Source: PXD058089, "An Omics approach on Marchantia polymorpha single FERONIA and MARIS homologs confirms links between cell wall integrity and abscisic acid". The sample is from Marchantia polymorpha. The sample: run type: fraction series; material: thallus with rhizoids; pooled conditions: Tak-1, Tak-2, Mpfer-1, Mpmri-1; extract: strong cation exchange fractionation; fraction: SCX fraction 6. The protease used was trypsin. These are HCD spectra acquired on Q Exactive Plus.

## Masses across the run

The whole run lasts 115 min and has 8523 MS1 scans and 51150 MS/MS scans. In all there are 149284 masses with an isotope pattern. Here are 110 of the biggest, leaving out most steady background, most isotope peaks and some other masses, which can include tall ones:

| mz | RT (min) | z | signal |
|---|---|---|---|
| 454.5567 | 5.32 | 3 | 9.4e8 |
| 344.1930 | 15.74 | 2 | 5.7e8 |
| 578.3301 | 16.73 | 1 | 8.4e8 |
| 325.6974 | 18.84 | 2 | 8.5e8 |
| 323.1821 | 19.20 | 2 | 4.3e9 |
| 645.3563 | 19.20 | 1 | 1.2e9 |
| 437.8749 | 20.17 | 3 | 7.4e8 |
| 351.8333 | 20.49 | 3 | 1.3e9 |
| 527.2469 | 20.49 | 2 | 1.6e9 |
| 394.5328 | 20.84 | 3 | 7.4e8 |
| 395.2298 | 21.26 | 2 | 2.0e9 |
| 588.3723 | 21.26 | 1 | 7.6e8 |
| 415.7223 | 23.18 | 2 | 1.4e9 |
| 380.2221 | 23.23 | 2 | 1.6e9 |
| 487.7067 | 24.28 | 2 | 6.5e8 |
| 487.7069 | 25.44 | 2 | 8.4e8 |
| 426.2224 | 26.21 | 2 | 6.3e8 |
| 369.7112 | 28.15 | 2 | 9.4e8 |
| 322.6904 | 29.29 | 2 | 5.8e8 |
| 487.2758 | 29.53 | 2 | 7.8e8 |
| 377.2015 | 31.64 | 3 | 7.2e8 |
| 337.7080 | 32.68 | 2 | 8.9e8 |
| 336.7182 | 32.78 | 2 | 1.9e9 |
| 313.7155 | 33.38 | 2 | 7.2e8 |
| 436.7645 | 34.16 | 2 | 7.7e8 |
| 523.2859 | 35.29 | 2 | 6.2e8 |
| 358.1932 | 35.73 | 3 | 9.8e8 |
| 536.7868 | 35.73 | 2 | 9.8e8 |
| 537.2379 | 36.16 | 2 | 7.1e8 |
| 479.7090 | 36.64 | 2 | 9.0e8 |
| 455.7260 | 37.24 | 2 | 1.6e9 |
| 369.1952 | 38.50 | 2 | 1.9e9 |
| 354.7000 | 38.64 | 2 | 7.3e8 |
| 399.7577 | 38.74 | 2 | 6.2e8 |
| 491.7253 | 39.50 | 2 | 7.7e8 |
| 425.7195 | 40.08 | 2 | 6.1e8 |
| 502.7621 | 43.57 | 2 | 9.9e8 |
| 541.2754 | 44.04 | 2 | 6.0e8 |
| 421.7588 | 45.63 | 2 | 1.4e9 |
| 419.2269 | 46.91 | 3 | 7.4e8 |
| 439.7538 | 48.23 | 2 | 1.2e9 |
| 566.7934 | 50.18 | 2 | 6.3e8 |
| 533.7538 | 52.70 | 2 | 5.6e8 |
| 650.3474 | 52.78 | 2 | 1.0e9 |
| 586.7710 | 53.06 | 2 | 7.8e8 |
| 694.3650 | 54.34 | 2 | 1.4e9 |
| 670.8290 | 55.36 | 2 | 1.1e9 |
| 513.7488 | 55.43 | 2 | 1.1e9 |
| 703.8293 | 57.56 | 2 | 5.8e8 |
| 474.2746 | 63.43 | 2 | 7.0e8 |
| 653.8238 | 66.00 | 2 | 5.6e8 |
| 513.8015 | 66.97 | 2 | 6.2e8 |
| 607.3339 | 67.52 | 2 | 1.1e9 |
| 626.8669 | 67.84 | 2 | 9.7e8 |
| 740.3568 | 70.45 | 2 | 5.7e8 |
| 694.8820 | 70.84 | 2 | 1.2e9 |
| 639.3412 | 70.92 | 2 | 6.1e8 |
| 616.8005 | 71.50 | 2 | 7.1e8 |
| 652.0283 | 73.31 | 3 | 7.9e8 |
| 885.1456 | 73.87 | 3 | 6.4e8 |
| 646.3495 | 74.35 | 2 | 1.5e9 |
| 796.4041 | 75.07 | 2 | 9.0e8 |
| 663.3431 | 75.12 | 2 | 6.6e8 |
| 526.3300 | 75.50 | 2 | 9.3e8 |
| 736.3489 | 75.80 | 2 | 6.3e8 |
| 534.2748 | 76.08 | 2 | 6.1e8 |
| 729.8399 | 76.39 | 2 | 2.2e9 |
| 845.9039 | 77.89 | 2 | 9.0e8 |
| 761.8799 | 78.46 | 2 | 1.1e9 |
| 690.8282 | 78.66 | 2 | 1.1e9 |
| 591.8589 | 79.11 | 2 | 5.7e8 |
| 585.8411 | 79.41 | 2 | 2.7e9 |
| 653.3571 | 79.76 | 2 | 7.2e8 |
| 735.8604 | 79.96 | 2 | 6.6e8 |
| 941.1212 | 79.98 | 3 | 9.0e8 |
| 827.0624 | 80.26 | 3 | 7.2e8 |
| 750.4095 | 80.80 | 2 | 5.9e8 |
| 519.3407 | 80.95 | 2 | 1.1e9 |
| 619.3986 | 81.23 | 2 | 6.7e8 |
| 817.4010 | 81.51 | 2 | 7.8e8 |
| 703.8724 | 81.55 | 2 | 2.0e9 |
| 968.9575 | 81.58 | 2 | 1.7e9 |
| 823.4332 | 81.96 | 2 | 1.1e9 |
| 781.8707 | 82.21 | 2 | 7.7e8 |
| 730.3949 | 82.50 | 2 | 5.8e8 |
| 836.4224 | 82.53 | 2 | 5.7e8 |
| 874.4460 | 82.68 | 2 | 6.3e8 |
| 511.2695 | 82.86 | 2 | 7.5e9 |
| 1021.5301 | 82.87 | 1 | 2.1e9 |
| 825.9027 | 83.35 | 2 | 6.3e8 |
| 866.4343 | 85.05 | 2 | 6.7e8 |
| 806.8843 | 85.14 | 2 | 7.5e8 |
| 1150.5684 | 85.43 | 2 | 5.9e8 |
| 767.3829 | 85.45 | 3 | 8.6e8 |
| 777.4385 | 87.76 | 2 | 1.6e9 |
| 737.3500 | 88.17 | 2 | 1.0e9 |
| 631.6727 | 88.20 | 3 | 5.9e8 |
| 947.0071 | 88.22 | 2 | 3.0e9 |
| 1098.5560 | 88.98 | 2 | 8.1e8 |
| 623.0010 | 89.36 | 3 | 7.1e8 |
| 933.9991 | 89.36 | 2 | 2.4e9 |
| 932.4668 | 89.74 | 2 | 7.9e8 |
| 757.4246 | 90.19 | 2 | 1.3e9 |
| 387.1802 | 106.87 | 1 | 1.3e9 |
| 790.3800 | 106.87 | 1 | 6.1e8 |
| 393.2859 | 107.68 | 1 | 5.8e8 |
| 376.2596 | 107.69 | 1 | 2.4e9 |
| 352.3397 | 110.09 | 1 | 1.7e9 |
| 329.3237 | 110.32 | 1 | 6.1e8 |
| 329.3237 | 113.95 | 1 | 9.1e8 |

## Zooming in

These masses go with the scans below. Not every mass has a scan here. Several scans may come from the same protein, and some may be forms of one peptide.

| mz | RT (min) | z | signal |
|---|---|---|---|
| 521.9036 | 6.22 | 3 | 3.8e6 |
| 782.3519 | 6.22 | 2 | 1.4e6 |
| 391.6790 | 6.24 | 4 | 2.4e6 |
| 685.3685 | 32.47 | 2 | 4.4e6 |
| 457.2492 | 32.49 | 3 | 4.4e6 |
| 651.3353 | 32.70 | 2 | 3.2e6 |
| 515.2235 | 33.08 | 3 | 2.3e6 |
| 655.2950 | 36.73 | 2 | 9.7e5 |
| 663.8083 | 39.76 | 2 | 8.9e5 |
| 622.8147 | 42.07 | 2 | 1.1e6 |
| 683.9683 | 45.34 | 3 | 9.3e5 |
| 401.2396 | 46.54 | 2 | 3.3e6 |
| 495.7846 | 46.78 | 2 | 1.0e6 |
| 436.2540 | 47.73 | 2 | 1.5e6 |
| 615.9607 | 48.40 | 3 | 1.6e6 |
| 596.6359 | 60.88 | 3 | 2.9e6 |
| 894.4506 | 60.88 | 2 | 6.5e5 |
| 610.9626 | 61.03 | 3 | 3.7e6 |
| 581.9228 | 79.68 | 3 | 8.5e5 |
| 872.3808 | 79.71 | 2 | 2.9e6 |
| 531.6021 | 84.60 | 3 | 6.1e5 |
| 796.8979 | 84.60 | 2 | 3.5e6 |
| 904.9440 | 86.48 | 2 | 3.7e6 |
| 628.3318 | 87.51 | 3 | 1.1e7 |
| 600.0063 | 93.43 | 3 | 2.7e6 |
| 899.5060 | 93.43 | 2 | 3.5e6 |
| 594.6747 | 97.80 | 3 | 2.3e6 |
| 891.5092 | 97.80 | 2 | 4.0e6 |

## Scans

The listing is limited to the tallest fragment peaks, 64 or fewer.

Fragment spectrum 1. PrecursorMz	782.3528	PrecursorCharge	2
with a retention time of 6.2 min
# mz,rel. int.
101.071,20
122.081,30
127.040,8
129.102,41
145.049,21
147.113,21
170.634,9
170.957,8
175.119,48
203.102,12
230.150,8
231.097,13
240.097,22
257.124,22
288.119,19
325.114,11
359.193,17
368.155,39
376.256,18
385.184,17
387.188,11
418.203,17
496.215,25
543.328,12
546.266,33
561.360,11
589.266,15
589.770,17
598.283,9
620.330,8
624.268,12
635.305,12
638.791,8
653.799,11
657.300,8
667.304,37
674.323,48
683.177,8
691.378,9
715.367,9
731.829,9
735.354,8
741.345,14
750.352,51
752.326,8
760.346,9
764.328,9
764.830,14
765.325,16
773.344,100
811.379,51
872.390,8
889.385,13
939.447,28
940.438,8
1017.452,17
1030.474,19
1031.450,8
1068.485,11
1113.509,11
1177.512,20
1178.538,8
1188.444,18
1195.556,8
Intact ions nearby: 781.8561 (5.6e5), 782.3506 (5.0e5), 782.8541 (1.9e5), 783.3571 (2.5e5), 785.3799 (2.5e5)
Rank 1: TEGVM[Oxidation]GTHDEDTKK
Match confidence: 99%
Protein: Phospholipase D (AXG93_492s1150, A0A176W3I9)
Explained peaks:
129.102  y1-H2O
147.113  y1
203.102  a2
231.097  b2
288.119  b3
359.193  a4
376.256  y3
387.188  b4
589.266  y10++
589.770  y10++ isotope
620.330  y5
635.305  y12-CH4SO++
638.791  y11++
667.304  y12++
731.829  y13++
735.354  y6
750.352  precursor-CH4SO++
773.344  precursor-H2O++
1030.474  y9
1177.512  y10
1188.444  b11

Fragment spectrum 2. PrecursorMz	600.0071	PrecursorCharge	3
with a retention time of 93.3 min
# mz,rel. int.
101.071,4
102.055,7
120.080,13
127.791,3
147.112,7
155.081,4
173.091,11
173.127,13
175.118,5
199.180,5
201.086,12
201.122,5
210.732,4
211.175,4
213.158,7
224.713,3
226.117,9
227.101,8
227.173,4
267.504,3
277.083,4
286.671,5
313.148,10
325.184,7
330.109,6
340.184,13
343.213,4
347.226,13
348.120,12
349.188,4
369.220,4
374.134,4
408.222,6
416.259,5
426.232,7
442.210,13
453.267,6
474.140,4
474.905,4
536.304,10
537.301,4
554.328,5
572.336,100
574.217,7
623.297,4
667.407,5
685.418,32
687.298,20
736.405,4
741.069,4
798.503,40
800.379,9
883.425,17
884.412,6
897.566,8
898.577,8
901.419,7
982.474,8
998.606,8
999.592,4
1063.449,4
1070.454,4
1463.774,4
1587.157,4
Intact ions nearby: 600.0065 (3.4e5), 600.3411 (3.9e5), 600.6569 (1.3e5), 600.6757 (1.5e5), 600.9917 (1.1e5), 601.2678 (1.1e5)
Rank 1: AEM[Oxidation]PELLTVILPQSLK
Match confidence: 99%
Protein: Uncharacterized protein (Mp_5g06930, A0AAF6BFR5)
Explained peaks:
101.071  immonium Q
102.055  immonium E
147.112  y1
173.091  a2
173.127  int TV-CO
199.180  int LL-CO
201.086  b2
201.122  int TV
213.158  int VI
226.117  int PQ
227.101  int PE
227.173  int LL
277.083  int EM[Oxidation]
286.671  y5++
313.148  int PQS
330.109  b3-H2O
340.184  int PEL
343.213  y6++
347.226  y3
348.120  b3
374.134  int EM[Oxidation]P
426.232  int LPQS
453.267  int PELL
554.328  y5-H2O
572.336  y5
574.217  b5
623.297  b6-CH4SO
667.407  y6-H2O
685.418  y6
687.298  b6
798.503  y7
800.379  b7
883.425  b8-H2O
897.566  y8
898.577  y8 isotope
901.419  b8
982.474  b9-H2O
998.606  y9

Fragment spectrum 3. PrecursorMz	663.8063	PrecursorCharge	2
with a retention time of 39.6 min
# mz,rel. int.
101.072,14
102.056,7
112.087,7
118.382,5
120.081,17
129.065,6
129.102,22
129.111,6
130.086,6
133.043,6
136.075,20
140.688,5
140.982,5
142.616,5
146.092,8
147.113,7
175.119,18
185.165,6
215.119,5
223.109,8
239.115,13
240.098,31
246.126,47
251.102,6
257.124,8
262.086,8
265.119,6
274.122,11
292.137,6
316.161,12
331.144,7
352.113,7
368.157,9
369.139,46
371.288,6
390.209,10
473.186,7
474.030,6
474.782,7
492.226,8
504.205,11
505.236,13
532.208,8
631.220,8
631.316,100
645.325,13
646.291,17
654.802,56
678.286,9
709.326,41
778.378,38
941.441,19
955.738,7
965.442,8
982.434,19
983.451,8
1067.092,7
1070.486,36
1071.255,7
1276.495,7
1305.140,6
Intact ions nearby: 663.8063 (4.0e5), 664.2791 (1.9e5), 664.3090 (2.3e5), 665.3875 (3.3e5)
Rank 1: QQEYFPSNGTR
Match confidence: 95%
Protein: Phospholipase D (AXG93_492s1150, A0A176W3I9)
Explained peaks:
101.072  a1
102.056  immonium E
112.087  immonium R-NH3
120.081  immonium F
136.075  immonium Y
175.119  y1
239.115  b2-H2O
240.098  b2-NH3
257.124  b2
316.161  y6++
368.157  b3-H2O
369.139  b3-NH3
532.208  b4-NH3
631.316  y6
654.802  precursor-H2O++
678.286  b5-H2O
778.378  y7
941.441  y8
1070.486  y9

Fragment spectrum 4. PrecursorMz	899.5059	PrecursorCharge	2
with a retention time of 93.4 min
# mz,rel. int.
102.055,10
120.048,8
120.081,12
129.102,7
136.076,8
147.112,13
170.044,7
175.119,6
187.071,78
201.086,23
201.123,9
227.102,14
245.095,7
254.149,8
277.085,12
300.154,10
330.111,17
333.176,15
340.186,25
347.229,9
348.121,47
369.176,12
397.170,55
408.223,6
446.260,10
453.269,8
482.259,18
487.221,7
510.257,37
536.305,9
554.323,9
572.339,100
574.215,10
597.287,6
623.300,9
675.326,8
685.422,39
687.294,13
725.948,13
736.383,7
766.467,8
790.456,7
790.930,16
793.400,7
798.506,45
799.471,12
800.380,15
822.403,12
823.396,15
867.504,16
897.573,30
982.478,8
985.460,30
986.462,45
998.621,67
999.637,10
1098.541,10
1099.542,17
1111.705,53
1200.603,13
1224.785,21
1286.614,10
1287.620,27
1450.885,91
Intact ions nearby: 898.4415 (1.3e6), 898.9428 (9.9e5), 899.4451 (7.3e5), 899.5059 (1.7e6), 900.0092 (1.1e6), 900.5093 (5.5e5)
The same neutral mass as scan 2, at another charge and at about the same time. Shared peaks include scan 2's b7, y1, y3, y5, y6, y7, y8 and y9.
Rank 1: AEM[Oxidation]PELLTVILPQSLK
Match confidence: 99%
Protein: Uncharacterized protein (Mp_5g06930, A0AAF6BFR5)
Explained peaks:
102.055  immonium E
129.102  y1-H2O
147.112  y1
201.086  b2
201.123  int TV
227.102  int PE
245.095  int M[Oxidation]P
277.085  int EM[Oxidation]
330.111  b3-H2O
340.186  int PEL
347.229  y3
348.121  b3
453.269  int PELL
487.221  int M[Oxidation]PEL
554.323  y5-H2O
572.339  y5
574.215  b5
623.300  b6-CH4SO
685.422  y6
687.294  b6
725.948  y13++
736.383  b7-CH4SO
790.456  y14-H2O++
798.506  y7
800.380  b7
867.504  precursor-CH4SO++
897.573  y8
998.621  y9
1111.705  y10
1224.785  y11
1450.885  y13

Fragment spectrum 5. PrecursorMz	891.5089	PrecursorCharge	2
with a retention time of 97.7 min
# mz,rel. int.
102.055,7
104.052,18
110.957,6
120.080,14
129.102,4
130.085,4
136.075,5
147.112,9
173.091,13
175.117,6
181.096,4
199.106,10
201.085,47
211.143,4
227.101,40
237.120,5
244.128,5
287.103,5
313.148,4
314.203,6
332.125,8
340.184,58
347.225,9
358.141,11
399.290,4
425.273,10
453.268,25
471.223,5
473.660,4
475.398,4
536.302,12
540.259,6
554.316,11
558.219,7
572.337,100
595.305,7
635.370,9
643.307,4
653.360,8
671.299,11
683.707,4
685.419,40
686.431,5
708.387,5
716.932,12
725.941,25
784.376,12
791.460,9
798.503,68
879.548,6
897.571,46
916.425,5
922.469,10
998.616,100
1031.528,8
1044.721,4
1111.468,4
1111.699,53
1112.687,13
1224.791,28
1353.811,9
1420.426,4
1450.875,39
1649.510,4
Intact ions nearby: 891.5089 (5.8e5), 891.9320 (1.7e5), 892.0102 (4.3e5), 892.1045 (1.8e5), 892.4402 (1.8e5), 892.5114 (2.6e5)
Against scan 4, this peptide measures about 15.99 Da lighter. Recurring here: that scan's y6, y7, y8, y9, y10, y11, y13 and y13++. Shifted by that mass: scan 4's b3 to 332.125, b5 to 558.219, b6 to 671.299, b7 to 784.376.
Rank 1: AEMPELLTVILPQSLK
Match confidence: 99%
Protein: Uncharacterized protein (Mp_5g06930, A0AAF6BFR5)
Explained peaks:
102.055  immonium E
104.052  immonium M
129.102  y1-H2O
130.085  y1-NH3
147.112  y1
173.091  a2
199.106  int PE-CO
201.085  b2
211.143  int LP
227.101  int PE
313.148  int PQS
314.203  int LTV
332.125  b3
340.184  int PEL
347.225  y3
358.141  int EMP
453.268  int PELL
471.223  int MPEL
554.316  int PELLT
558.219  b5
572.337  y5
643.307  a6
671.299  b6
685.419  y6
716.932  y13-H2O++
725.941  y13++
784.376  b7
791.460  y14++
798.503  y7
879.548  y8-H2O
897.571  y8
998.616  y9
1111.699  y10
1224.791  y11
1353.811  y12
1450.875  y13

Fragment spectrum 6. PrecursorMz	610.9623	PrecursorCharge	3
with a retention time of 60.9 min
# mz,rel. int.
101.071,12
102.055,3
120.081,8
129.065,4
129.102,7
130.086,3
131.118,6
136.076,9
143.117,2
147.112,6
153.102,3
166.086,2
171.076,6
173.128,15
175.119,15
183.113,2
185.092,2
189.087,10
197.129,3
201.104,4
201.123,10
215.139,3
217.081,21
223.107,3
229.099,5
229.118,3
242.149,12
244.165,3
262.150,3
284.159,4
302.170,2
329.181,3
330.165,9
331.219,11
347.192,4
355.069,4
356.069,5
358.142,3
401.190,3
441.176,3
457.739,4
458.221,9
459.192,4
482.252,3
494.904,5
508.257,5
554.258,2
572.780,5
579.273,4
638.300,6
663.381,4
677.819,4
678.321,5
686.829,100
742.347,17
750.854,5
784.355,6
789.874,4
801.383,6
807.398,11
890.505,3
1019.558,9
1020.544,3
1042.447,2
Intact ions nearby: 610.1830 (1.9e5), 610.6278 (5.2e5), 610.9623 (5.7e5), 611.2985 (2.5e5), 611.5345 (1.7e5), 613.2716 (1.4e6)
Rank 1: TDLQPMETLPEEDRR picked at isotope +1
Match confidence: 99%
Protein: Nucleolar GTP-binding protein 1 (Mp_6g16060, A0AAF6BSK5)
Explained peaks:
101.071  immonium Q
102.055  immonium E
175.119  y1
189.087  a2
197.129  int TL-H2O
201.104  int PM-CO
201.123  int DL-CO
215.139  int TL
217.081  b2
229.099  int PM
229.118  int DL
242.149  int LQ
302.170  a3
330.165  b3
331.219  y2
358.142  int PME
401.190  y6++
457.739  y7++
458.221  b4
459.192  int PMET
508.257  y8++
572.780  y9++
638.300  y10++
677.819  y11-H2O++
678.321  y11-NH3++
686.829  y11++
742.347  y12-NH3++
750.854  y12++
784.355  y6-NH3
801.383  y6
807.398  y13++

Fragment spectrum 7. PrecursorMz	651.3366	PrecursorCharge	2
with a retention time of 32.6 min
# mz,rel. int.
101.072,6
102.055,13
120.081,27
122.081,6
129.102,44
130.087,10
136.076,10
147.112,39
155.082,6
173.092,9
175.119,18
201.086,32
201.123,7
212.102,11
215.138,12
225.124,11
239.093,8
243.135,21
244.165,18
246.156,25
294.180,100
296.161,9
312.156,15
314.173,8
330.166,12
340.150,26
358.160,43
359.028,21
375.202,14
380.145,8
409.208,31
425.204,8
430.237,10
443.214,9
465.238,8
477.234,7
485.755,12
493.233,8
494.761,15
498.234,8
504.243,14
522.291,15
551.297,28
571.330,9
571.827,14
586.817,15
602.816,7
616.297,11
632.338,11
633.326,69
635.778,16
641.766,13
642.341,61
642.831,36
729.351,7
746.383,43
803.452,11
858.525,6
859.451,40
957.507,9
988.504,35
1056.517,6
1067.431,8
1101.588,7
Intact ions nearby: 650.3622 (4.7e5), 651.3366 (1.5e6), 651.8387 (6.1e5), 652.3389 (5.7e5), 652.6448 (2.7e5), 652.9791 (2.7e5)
Rank 1: EALELNKEEAR
Match confidence: 99%
Protein: Uncharacterized protein (AXG93_1862s1080, A0A176W9B3)
Explained peaks:
102.055  a1
173.092  a2
175.119  y1
201.086  b2
215.138  int LE-CO
225.124  int LE-H2O
243.135  int LE
246.156  y2
296.161  b3-H2O
314.173  b3
375.202  y3
425.204  b4-H2O
430.237  y7++
443.214  b4
485.755  y8-H2O++
494.761  y8++
504.243  y4
551.297  y9++
586.817  y10++
632.338  y5
642.341  precursor-H2O++
642.831  precursor-NH3++
729.351  y6-NH3
746.383  y6
859.451  y7
988.504  y8
1056.517  b9
1101.588  y9

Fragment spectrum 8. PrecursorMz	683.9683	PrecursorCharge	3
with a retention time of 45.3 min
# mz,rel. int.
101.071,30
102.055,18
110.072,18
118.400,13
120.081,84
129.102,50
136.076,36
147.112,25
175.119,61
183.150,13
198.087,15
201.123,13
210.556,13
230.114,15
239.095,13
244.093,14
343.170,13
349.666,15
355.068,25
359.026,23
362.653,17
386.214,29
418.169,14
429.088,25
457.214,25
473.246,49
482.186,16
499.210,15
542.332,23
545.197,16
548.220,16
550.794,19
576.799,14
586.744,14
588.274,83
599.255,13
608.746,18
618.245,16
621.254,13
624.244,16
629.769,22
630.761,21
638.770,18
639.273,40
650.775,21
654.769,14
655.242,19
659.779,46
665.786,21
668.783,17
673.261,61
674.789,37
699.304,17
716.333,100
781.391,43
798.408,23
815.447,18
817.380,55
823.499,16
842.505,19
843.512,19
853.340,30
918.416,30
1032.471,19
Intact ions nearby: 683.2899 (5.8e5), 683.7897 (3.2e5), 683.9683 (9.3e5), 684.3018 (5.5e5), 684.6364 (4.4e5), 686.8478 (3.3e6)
Rank 1: EDYHQPTFNTTQDSGGPR
Match confidence: 99%
Protein: Phospholipase D (AXG93_492s1150, A0A176W3I9)
Explained peaks:
101.071  immonium Q
102.055  a1
110.072  immonium H
120.081  immonium F
136.076  immonium Y
175.119  y1
230.114  int TQ
244.093  int QD
349.666  y7-H2O++
386.214  y4
473.246  y5
545.197  b4
588.274  y6
608.746  b10-NH3++
655.242  b5-H2O
673.261  b5
699.304  y7-NH3
716.333  y7
817.380  y8
853.340  b7-H2O
1032.471  y10

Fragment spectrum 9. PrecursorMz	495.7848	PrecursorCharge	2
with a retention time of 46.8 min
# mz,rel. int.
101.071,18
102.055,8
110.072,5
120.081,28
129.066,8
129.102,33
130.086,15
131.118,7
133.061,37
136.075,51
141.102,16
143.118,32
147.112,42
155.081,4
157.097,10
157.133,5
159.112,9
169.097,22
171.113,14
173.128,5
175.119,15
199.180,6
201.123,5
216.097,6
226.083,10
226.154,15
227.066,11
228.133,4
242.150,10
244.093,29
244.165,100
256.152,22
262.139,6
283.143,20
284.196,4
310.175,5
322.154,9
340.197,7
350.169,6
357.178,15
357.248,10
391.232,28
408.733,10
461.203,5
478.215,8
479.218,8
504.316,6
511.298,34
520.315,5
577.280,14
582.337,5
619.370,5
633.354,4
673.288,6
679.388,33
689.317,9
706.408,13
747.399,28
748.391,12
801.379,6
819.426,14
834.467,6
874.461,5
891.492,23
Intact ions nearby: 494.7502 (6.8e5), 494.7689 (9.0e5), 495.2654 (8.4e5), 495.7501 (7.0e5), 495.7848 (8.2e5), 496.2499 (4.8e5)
Rank 1: VGQSVYLPK
Match confidence: 99%
Protein: DNA mismatch repair proteins mutS family domain-containing protein (MARPO_0023s0121, A0A2R6XCH8)
Explained peaks:
101.071  immonium Q
129.102  a2
130.086  y1-NH3
136.075  immonium Y
147.112  y1
157.097  b2
226.154  y2-H2O
244.165  y2
350.169  int SVY
357.248  y3
408.733  y7-H2O++
520.315  y4
706.408  y6
747.399  b7
834.467  y7
874.461  y8-NH3
891.492  y8

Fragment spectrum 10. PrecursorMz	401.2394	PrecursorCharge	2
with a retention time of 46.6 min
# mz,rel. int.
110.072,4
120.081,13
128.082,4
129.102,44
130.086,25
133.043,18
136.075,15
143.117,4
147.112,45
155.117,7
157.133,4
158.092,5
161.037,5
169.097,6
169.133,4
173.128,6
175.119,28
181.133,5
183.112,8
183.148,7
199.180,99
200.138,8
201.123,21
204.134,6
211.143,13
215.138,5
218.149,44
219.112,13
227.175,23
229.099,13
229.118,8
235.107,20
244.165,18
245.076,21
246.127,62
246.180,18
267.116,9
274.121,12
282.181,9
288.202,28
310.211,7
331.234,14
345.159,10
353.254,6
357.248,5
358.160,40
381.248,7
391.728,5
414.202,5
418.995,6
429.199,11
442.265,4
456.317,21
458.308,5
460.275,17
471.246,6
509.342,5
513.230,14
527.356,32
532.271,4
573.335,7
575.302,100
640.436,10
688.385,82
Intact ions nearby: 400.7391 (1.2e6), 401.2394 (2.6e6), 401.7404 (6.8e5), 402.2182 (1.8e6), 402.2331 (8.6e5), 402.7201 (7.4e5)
Rank 1: LLDEIAK
Match confidence: 50%
Lower-ranked matches: ILDELAK, 50%
I/L variants: identical fragment masses.
Protein: Nucleolar GTP-binding protein 1 (Mp_6g16060, A0AAF6BSK5)
Explained peaks, assuming the first:
129.102  y1-H2O
130.086  y1-NH3
147.112  y1
199.180  a2
200.138  y2-H2O
201.123  y2-NH3
218.149  y2
227.175  b2
229.118  int LD
245.076  int DE
331.234  y3
358.160  int LDE
429.199  int DEIA
442.265  y4-H2O
460.275  y4
471.246  b4
575.302  y5
688.385  y6

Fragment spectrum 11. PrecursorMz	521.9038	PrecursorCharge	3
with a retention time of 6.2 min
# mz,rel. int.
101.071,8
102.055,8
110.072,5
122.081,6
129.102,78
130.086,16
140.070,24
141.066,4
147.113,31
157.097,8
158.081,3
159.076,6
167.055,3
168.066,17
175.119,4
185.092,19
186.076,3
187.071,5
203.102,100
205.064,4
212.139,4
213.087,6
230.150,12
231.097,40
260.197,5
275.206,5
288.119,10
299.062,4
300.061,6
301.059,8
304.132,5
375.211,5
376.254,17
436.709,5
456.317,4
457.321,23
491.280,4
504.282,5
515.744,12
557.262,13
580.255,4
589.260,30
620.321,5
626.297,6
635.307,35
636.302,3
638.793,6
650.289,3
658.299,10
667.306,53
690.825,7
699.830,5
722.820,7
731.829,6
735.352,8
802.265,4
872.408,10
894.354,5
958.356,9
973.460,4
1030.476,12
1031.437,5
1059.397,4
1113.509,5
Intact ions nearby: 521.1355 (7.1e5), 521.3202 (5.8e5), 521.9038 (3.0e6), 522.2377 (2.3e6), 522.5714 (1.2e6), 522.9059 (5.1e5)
Same neutral mass as scan 1, at another charge and at about the same time. Shared peaks include scan 1's y3, y5, y6, y9, y10++, y11++, y12++ and y13++.
Rank 1: TEGVM[Oxidation]GTHDEDTKK
Match confidence: 99%
Protein: Phospholipase D (AXG93_492s1150, A0A176W3I9)
Explained peaks:
102.055  immonium E
110.072  immonium H
129.102  y1-H2O
130.086  y1-NH3
141.066  int GT-H2O
147.113  y1
157.097  int GV
159.076  int GT
187.071  int EG
203.102  a2
205.064  int M[Oxidation]G
212.139  int TK-H2O
213.087  b2-H2O
230.150  int TK
231.097  b2
275.206  y2
288.119  b3
304.132  int GVM[Oxidation]
376.254  y3
436.709  y7++
491.280  y4
515.744  y9++
557.262  y10-CH4SO++
580.255  y10-H2O++
589.260  y10++
620.321  y5
635.307  y12-CH4SO++
638.793  y11++
658.299  y12-H2O++
667.306  y12++
699.830  y13-CH4SO++
722.820  y13-H2O++
731.829  y13++
735.352  y6
872.408  y7
973.460  y8
1030.476  y9
1113.509  y10-CH4SO

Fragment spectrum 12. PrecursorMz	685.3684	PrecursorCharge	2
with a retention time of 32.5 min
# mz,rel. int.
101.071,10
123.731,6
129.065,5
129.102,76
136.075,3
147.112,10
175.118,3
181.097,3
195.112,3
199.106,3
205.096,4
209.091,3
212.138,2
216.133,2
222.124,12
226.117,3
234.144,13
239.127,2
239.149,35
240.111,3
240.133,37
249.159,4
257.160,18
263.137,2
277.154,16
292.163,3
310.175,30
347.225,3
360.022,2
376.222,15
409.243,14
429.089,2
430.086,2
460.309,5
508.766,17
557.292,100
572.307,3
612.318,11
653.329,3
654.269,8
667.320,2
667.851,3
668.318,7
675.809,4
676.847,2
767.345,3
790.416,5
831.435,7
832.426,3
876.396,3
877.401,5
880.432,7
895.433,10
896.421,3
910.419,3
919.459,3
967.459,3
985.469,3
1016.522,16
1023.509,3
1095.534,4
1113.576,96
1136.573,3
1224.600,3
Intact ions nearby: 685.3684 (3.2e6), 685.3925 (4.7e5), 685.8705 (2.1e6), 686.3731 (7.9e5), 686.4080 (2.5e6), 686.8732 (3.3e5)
Rank 1: KQPPESQDLLSK
Match confidence: 99%
Protein: Uncharacterized protein (Mp_5g06930, A0AAF6BFR5)
Explained peaks:
101.071  immonium Q
129.102  y1-H2O
147.112  y1
195.112  int PP
216.133  y2-H2O
226.117  int QP
234.144  y2
239.149  b2-H2O
240.133  b2-NH3
257.160  b2
347.225  y3
460.309  y4
508.766  y9++
557.292  y10++
612.318  b11++
654.269  int PPESQD
676.847  precursor-NH3++
790.416  y7
910.419  b8
919.459  y8
1016.522  y9
1023.509  b9
1113.576  y10
1224.600  y11-NH3

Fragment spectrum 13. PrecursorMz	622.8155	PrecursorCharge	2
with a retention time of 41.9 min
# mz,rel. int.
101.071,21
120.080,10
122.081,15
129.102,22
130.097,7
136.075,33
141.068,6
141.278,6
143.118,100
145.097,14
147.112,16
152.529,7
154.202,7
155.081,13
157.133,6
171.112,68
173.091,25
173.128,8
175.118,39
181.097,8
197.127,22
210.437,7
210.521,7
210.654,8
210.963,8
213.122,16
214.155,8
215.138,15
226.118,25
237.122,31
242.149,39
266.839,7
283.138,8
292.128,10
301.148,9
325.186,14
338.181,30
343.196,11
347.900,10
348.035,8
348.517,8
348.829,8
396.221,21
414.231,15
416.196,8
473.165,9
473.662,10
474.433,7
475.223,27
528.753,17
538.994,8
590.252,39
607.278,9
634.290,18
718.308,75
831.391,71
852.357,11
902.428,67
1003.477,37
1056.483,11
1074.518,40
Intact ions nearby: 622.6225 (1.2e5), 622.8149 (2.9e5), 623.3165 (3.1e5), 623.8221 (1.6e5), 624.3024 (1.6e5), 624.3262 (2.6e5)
Rank 1: GIATAIQDNGER
Match confidence: 99%
Protein: DNA mismatch repair proteins mutS family domain-containing protein (MARPO_0023s0121, A0A2R6XCH8)
Explained peaks:
101.071  immonium Q
143.118  a2
145.097  int AT-CO
155.081  int AT-H2O
171.112  b2
173.091  int AT
175.118  y1
214.155  a3
242.149  b3
325.186  b4-H2O
343.196  b4
396.221  b5-H2O
414.231  b5
416.196  y7++
475.223  y4
528.753  y10-H2O++
590.252  y5
718.308  y6
831.391  y7
902.428  y8
1003.477  y9
1074.518  y10

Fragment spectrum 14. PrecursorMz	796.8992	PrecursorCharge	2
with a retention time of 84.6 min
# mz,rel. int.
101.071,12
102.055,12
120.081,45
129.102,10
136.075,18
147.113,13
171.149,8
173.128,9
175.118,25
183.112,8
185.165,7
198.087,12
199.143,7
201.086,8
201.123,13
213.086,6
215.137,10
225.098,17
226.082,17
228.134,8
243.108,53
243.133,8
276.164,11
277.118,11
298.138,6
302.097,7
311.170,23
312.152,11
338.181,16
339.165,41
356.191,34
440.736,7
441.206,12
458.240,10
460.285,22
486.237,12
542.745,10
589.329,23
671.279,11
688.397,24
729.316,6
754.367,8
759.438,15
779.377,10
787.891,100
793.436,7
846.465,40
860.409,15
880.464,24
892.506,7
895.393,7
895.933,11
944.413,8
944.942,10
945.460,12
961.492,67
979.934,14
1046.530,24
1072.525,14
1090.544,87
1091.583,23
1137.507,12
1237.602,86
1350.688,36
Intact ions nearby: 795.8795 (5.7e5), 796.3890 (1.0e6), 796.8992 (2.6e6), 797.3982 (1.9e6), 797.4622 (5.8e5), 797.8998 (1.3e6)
Rank 1: QNLFEDSAVEALTR
Match confidence: 99%
Protein: Protein phosphatase 1 regulatory subunit 7 (AXG93_2145s1130, A0A176VYD3)
Explained peaks:
101.071  a1
102.055  immonium E
120.081  immonium F
175.118  y1
201.086  int EA
215.137  int LT
225.098  b2-H2O
226.082  b2-NH3
228.134  int NL
243.108  b2
276.164  y2
277.118  int FE
338.181  b3-H2O
339.165  b3-NH3
356.191  b3
460.285  y4
486.237  b4-NH3
589.329  y5
688.397  y6
729.316  b6-H2O
759.438  y7
787.891  precursor-H2O++
846.465  y8
961.492  y9
1072.525  y10-H2O
1090.544  y10
1237.602  y11
1350.688  y12

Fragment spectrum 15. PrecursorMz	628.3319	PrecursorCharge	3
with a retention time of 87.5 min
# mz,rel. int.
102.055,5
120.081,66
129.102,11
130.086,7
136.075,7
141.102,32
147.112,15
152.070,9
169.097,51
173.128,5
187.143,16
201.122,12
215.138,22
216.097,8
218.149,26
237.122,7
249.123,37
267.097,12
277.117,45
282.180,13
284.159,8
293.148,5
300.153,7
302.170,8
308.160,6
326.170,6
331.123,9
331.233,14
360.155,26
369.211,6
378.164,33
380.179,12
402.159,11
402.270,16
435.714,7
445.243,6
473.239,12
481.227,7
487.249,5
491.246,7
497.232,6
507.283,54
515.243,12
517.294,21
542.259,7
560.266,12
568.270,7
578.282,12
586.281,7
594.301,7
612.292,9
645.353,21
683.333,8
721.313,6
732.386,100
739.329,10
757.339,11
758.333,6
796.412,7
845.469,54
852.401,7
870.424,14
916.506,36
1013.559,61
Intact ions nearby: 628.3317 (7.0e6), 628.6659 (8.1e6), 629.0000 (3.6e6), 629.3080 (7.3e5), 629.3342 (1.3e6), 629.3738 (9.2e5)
Rank 1: unidentified

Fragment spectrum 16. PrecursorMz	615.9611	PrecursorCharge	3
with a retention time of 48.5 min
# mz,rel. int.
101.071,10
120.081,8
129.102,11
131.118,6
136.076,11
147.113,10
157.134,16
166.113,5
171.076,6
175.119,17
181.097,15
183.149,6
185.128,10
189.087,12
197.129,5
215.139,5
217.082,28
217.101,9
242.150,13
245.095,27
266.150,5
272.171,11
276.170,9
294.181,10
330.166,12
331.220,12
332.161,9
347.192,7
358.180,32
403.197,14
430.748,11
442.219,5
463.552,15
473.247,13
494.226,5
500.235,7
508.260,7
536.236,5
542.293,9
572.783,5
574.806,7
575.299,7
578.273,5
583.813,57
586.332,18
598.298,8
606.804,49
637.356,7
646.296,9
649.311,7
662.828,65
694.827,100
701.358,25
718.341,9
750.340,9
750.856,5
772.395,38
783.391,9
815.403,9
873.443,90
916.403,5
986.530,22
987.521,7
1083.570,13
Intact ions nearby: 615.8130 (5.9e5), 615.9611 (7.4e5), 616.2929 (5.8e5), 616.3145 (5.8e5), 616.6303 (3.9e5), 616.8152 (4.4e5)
Rank 1: TDLQPM[Oxidation]ETLPEEDRR
Match confidence: 99%
Protein: Nucleolar GTP-binding protein 1 (Mp_6g16060, A0AAF6BSK5)
Explained peaks:
101.071  immonium Q
166.113  y2++
175.119  y1
189.087  a2
217.082  b2
330.166  b3
331.220  y2
508.260  y8++
572.783  y9++
646.296  y10++
662.828  y11-CH4SO++
694.827  y11++
750.340  y12-NH3++
815.403  y13++
Probable co-eluting peptide: M[Oxidation]PITADLSNPR, 2+, precursor 615.81. Ions: b2 245.095, y2 272.171, b3 358.180, y4 473.247, y5 586.332, y6 701.358, y7 772.395, y8 873.443, y9 986.530

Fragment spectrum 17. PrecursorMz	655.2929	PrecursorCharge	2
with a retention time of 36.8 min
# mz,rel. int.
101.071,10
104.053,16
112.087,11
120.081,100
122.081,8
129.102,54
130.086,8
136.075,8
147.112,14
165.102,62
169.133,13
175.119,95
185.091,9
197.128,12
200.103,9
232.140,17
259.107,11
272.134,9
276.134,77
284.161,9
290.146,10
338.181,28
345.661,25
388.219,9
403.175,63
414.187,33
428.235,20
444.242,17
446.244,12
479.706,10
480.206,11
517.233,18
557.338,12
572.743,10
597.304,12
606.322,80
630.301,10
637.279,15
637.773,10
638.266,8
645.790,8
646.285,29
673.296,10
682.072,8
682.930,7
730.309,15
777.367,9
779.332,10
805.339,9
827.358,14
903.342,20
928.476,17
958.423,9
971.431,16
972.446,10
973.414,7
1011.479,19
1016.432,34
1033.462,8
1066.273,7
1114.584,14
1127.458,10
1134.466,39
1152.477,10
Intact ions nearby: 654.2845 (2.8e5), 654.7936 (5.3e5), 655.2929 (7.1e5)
Rank 1: no peptide assigned

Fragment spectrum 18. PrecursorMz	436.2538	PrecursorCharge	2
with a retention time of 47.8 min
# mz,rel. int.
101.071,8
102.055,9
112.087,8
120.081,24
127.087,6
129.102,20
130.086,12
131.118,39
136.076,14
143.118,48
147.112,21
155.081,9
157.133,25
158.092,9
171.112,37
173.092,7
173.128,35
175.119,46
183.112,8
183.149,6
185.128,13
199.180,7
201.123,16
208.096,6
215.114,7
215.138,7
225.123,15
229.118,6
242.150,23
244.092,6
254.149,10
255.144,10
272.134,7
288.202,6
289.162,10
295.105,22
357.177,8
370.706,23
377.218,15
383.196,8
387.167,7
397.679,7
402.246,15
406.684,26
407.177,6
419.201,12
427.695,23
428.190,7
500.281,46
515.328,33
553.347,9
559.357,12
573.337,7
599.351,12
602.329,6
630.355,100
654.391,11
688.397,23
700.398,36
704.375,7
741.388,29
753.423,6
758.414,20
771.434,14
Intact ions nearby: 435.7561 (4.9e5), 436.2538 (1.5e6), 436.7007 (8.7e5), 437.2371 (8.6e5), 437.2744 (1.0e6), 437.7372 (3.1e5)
Rank 1: LQDLLNR
Match confidence: 90%
Lower-ranked matches: IQDILNR, 5%
I/L variants: identical fragment masses.
Protein: DNA mismatch repair proteins mutS family domain-containing protein (MARPO_0023s0121, A0A2R6XCH8)
Explained peaks, assuming the first:
101.071  immonium Q
112.087  immonium R-NH3
158.092  y1-NH3
175.119  y1
225.123  b2-NH3
242.150  b2
272.134  y2-NH3
289.162  y2
357.177  b3
370.706  y6-H2O++
402.246  y3
515.328  y4
630.355  y5
741.388  y6-NH3
758.414  y6

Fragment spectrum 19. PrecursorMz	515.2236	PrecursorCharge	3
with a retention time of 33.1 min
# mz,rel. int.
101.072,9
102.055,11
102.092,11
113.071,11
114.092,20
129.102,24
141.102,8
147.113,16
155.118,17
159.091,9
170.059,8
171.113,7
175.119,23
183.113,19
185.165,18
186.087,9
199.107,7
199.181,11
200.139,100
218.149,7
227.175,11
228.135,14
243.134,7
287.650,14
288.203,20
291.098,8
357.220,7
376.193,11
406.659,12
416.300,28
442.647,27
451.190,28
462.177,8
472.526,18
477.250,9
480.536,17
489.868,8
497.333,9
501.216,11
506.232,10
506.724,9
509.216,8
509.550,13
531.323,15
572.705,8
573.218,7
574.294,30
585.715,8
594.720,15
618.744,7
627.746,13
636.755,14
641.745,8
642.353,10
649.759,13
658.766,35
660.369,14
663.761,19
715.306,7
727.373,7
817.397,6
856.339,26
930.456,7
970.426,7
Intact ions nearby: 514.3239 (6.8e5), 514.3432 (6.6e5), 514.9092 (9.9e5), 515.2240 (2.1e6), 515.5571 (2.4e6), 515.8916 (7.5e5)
Rank 1: no peptide assigned

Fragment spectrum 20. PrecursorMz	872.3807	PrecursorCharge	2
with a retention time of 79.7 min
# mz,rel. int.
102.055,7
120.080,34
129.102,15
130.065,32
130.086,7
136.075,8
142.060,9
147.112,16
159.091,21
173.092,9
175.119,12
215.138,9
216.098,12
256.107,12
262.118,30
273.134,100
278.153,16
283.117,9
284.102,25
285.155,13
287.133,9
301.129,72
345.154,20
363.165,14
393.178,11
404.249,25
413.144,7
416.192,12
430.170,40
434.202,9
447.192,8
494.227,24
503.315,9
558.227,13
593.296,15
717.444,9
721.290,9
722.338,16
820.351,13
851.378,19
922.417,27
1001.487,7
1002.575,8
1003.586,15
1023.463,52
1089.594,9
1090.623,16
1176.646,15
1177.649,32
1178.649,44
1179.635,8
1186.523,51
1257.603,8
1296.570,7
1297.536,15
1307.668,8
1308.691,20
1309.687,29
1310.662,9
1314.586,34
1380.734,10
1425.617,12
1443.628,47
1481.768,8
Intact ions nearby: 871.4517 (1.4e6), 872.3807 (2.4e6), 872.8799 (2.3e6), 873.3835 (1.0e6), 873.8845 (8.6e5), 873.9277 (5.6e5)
Rank 1: NWEQYTAEEVTDMK
Match confidence: 99%
Protein: Phospholipase D (AXG93_492s1150, A0A176W3I9)
Explained peaks:
102.055  immonium E
129.102  y1-H2O
130.086  y1-NH3
136.075  immonium Y
147.112  y1
159.091  immonium W
173.092  int TA
273.134  a2
278.153  y2
283.117  b2-H2O
284.102  b2-NH3
301.129  b2
393.178  y3
413.144  b3-NH3
430.170  b3
447.192  int VTDM
494.227  y4
558.227  b4
593.296  y5
721.290  b5
722.338  y6
851.378  y7
922.417  y8
1023.463  y9
1186.523  y10
1296.570  y11-H2O
1314.586  y11
1425.617  y12-H2O
1443.628  y12
Probable co-eluting peptide: FNTAMSSGDITLVGTVK, 2+, precursor 870.95. Ions: b2 262.118, b3 363.165, y4 404.249, b4 434.202, y5 503.315, y7 717.444, y10 1002.575, y12 1176.646

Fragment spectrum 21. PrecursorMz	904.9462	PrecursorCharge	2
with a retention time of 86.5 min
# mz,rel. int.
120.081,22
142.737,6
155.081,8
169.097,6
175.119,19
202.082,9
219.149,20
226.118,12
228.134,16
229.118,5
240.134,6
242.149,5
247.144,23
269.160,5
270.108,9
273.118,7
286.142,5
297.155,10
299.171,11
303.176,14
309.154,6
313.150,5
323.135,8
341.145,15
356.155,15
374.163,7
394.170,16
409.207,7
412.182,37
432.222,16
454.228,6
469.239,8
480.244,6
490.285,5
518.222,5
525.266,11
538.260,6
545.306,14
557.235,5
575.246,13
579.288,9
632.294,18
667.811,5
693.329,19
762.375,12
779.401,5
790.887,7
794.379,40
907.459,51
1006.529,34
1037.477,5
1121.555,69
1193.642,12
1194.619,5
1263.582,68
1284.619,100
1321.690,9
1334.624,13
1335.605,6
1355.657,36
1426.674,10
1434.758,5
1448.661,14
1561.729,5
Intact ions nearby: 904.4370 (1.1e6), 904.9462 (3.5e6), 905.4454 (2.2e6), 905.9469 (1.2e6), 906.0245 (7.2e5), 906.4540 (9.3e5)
Rank 1: IDGPAAYDVLTNFEQR
Match confidence: 99%
Protein: Phospholipase D (AXG93_492s1150, A0A176W3I9)
Explained peaks:
120.081  immonium F
155.081  int GP
169.097  int PA
175.119  y1
226.118  int GPA
229.118  b2
240.134  int PAA
270.108  int DGP
286.142  b3
297.155  int GPAA
303.176  y2
341.145  int DGPA
432.222  y3
454.228  b5
518.222  int PAAYD
525.266  b6
579.288  y4
693.329  y5
762.375  y13++
790.887  y14++
794.379  y6
907.459  y7
1006.529  y8
1121.555  y9
1284.619  y10
1355.657  y11

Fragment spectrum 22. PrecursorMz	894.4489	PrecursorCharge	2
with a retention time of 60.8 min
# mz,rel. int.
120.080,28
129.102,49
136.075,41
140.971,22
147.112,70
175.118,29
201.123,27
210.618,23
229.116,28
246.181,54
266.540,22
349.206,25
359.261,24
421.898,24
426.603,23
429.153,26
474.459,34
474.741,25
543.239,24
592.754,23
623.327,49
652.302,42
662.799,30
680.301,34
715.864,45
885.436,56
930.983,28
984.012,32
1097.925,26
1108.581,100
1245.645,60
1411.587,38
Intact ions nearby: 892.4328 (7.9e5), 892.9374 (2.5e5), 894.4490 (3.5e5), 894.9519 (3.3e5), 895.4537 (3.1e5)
Rank 1: DLENAHGGAGVYSASLVK
Match confidence: 90%
Protein: Nucleolar GTP-binding protein 1 (Mp_6g16060, A0AAF6BSK5)
Explained peaks:
129.102  y1-H2O
136.075  immonium Y
147.112  y1
201.123  a2
229.116  b2
246.181  y2
359.261  y3
543.239  b5
592.754  b12++
623.327  y13++
652.302  a6
662.799  b14-H2O++
680.301  b6
715.864  y15++
885.436  precursor-H2O++
1108.581  y12
1245.645  y13
1411.587  b15-H2O

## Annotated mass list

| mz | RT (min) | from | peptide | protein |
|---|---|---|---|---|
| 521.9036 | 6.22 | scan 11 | TEGVM[Oxidation]GTHDEDTKK | Phospholipase D (A0A176W3I9) |
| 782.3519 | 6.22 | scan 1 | TEGVM[Oxidation]GTHDEDTKK | Phospholipase D (A0A176W3I9) |
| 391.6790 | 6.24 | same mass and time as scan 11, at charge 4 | TEGVM[Oxidation]GTHDEDTKK | Phospholipase D (A0A176W3I9) |
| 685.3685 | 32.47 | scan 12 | KQPPESQDLLSK | Uncharacterized protein (A0AAF6BFR5) |
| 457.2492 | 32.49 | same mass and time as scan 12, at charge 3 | KQPPESQDLLSK | Uncharacterized protein (A0AAF6BFR5) |
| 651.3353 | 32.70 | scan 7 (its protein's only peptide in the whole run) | EALELNKEEAR | Uncharacterized protein (A0A176W9B3) (rests on one peptide) |
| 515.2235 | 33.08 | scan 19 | unassigned | - |
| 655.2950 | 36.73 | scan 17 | unassigned | - |
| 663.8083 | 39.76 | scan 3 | QQEYFPSNGTR | Phospholipase D (A0A176W3I9) |
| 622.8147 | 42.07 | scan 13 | GIATAIQDNGER | DNA mismatch repair proteins mutS family domain-containing protein (A0A2R6XCH8) |
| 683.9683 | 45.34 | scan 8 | EDYHQPTFNTTQDSGGPR | Phospholipase D (A0A176W3I9) |
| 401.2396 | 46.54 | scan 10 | LLDEIAK (I or L uncertain) | Nucleolar GTP-binding protein 1 (A0AAF6BSK5) |
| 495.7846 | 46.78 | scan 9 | VGQSVYLPK | DNA mismatch repair proteins mutS family domain-containing protein (A0A2R6XCH8) |
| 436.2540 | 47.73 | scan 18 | LQDLLNR | DNA mismatch repair proteins mutS family domain-containing protein (A0A2R6XCH8) |
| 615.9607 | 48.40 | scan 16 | TDLQPM[Oxidation]ETLPEEDRR | Nucleolar GTP-binding protein 1 (A0AAF6BSK5) |
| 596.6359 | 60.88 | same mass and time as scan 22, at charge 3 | DLENAHGGAGVYSASLVK | Nucleolar GTP-binding protein 1 (A0AAF6BSK5) |
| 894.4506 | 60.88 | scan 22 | DLENAHGGAGVYSASLVK | Nucleolar GTP-binding protein 1 (A0AAF6BSK5) |
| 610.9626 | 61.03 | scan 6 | TDLQPMETLPEEDRR picked at isotope +1 | Nucleolar GTP-binding protein 1 (A0AAF6BSK5) |
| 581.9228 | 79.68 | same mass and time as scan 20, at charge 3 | NWEQYTAEEVTDMK | Phospholipase D (A0A176W3I9) |
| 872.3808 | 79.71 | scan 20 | NWEQYTAEEVTDMK | Phospholipase D (A0A176W3I9) |
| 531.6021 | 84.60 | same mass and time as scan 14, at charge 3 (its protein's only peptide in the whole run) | QNLFEDSAVEALTR | Protein phosphatase 1 regulatory subunit 7 (A0A176VYD3) (rests on one peptide) |
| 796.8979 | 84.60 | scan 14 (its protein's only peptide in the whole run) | QNLFEDSAVEALTR | Protein phosphatase 1 regulatory subunit 7 (A0A176VYD3) (rests on one peptide) |
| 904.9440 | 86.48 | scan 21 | IDGPAAYDVLTNFEQR | Phospholipase D (A0A176W3I9) |
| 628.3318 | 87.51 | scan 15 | unassigned | - |
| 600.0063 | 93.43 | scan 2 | AEM[Oxidation]PELLTVILPQSLK | Uncharacterized protein (A0AAF6BFR5) |
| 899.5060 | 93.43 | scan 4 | AEM[Oxidation]PELLTVILPQSLK | Uncharacterized protein (A0AAF6BFR5) |
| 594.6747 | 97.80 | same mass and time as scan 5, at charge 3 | AEMPELLTVILPQSLK | Uncharacterized protein (A0AAF6BFR5) |
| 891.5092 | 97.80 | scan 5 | AEMPELLTVILPQSLK | Uncharacterized protein (A0AAF6BFR5) |

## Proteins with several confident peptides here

- Scans 1, 3, 8, 11, 20 and 21: 5 peptides of Phospholipase D (AXG93_492s1150, A0A176W3I9). These scans cover residues 27-37, 366-379, 462-479, 489-504 and 837-850 of its 895 residues.
- Scans 2, 4, 5 and 12: 2 peptides of Uncharacterized protein (Mp_5g06930, A0AAF6BFR5). These scans cover residues 197-224 of its 288 residues.
- Scans 6, 10, 16 and 22: 3 peptides of Nucleolar GTP-binding protein 1 (Mp_6g16060, A0AAF6BSK5). These scans cover residues 291-312 and 416-433 of its 670 residues.
- Scans 9, 13 and 18: 3 peptides of DNA mismatch repair proteins mutS family domain-containing protein (MARPO_0023s0121, A0A2R6XCH8). These scans cover residues 207-218, 274-280 and 821-829 of its 861 residues.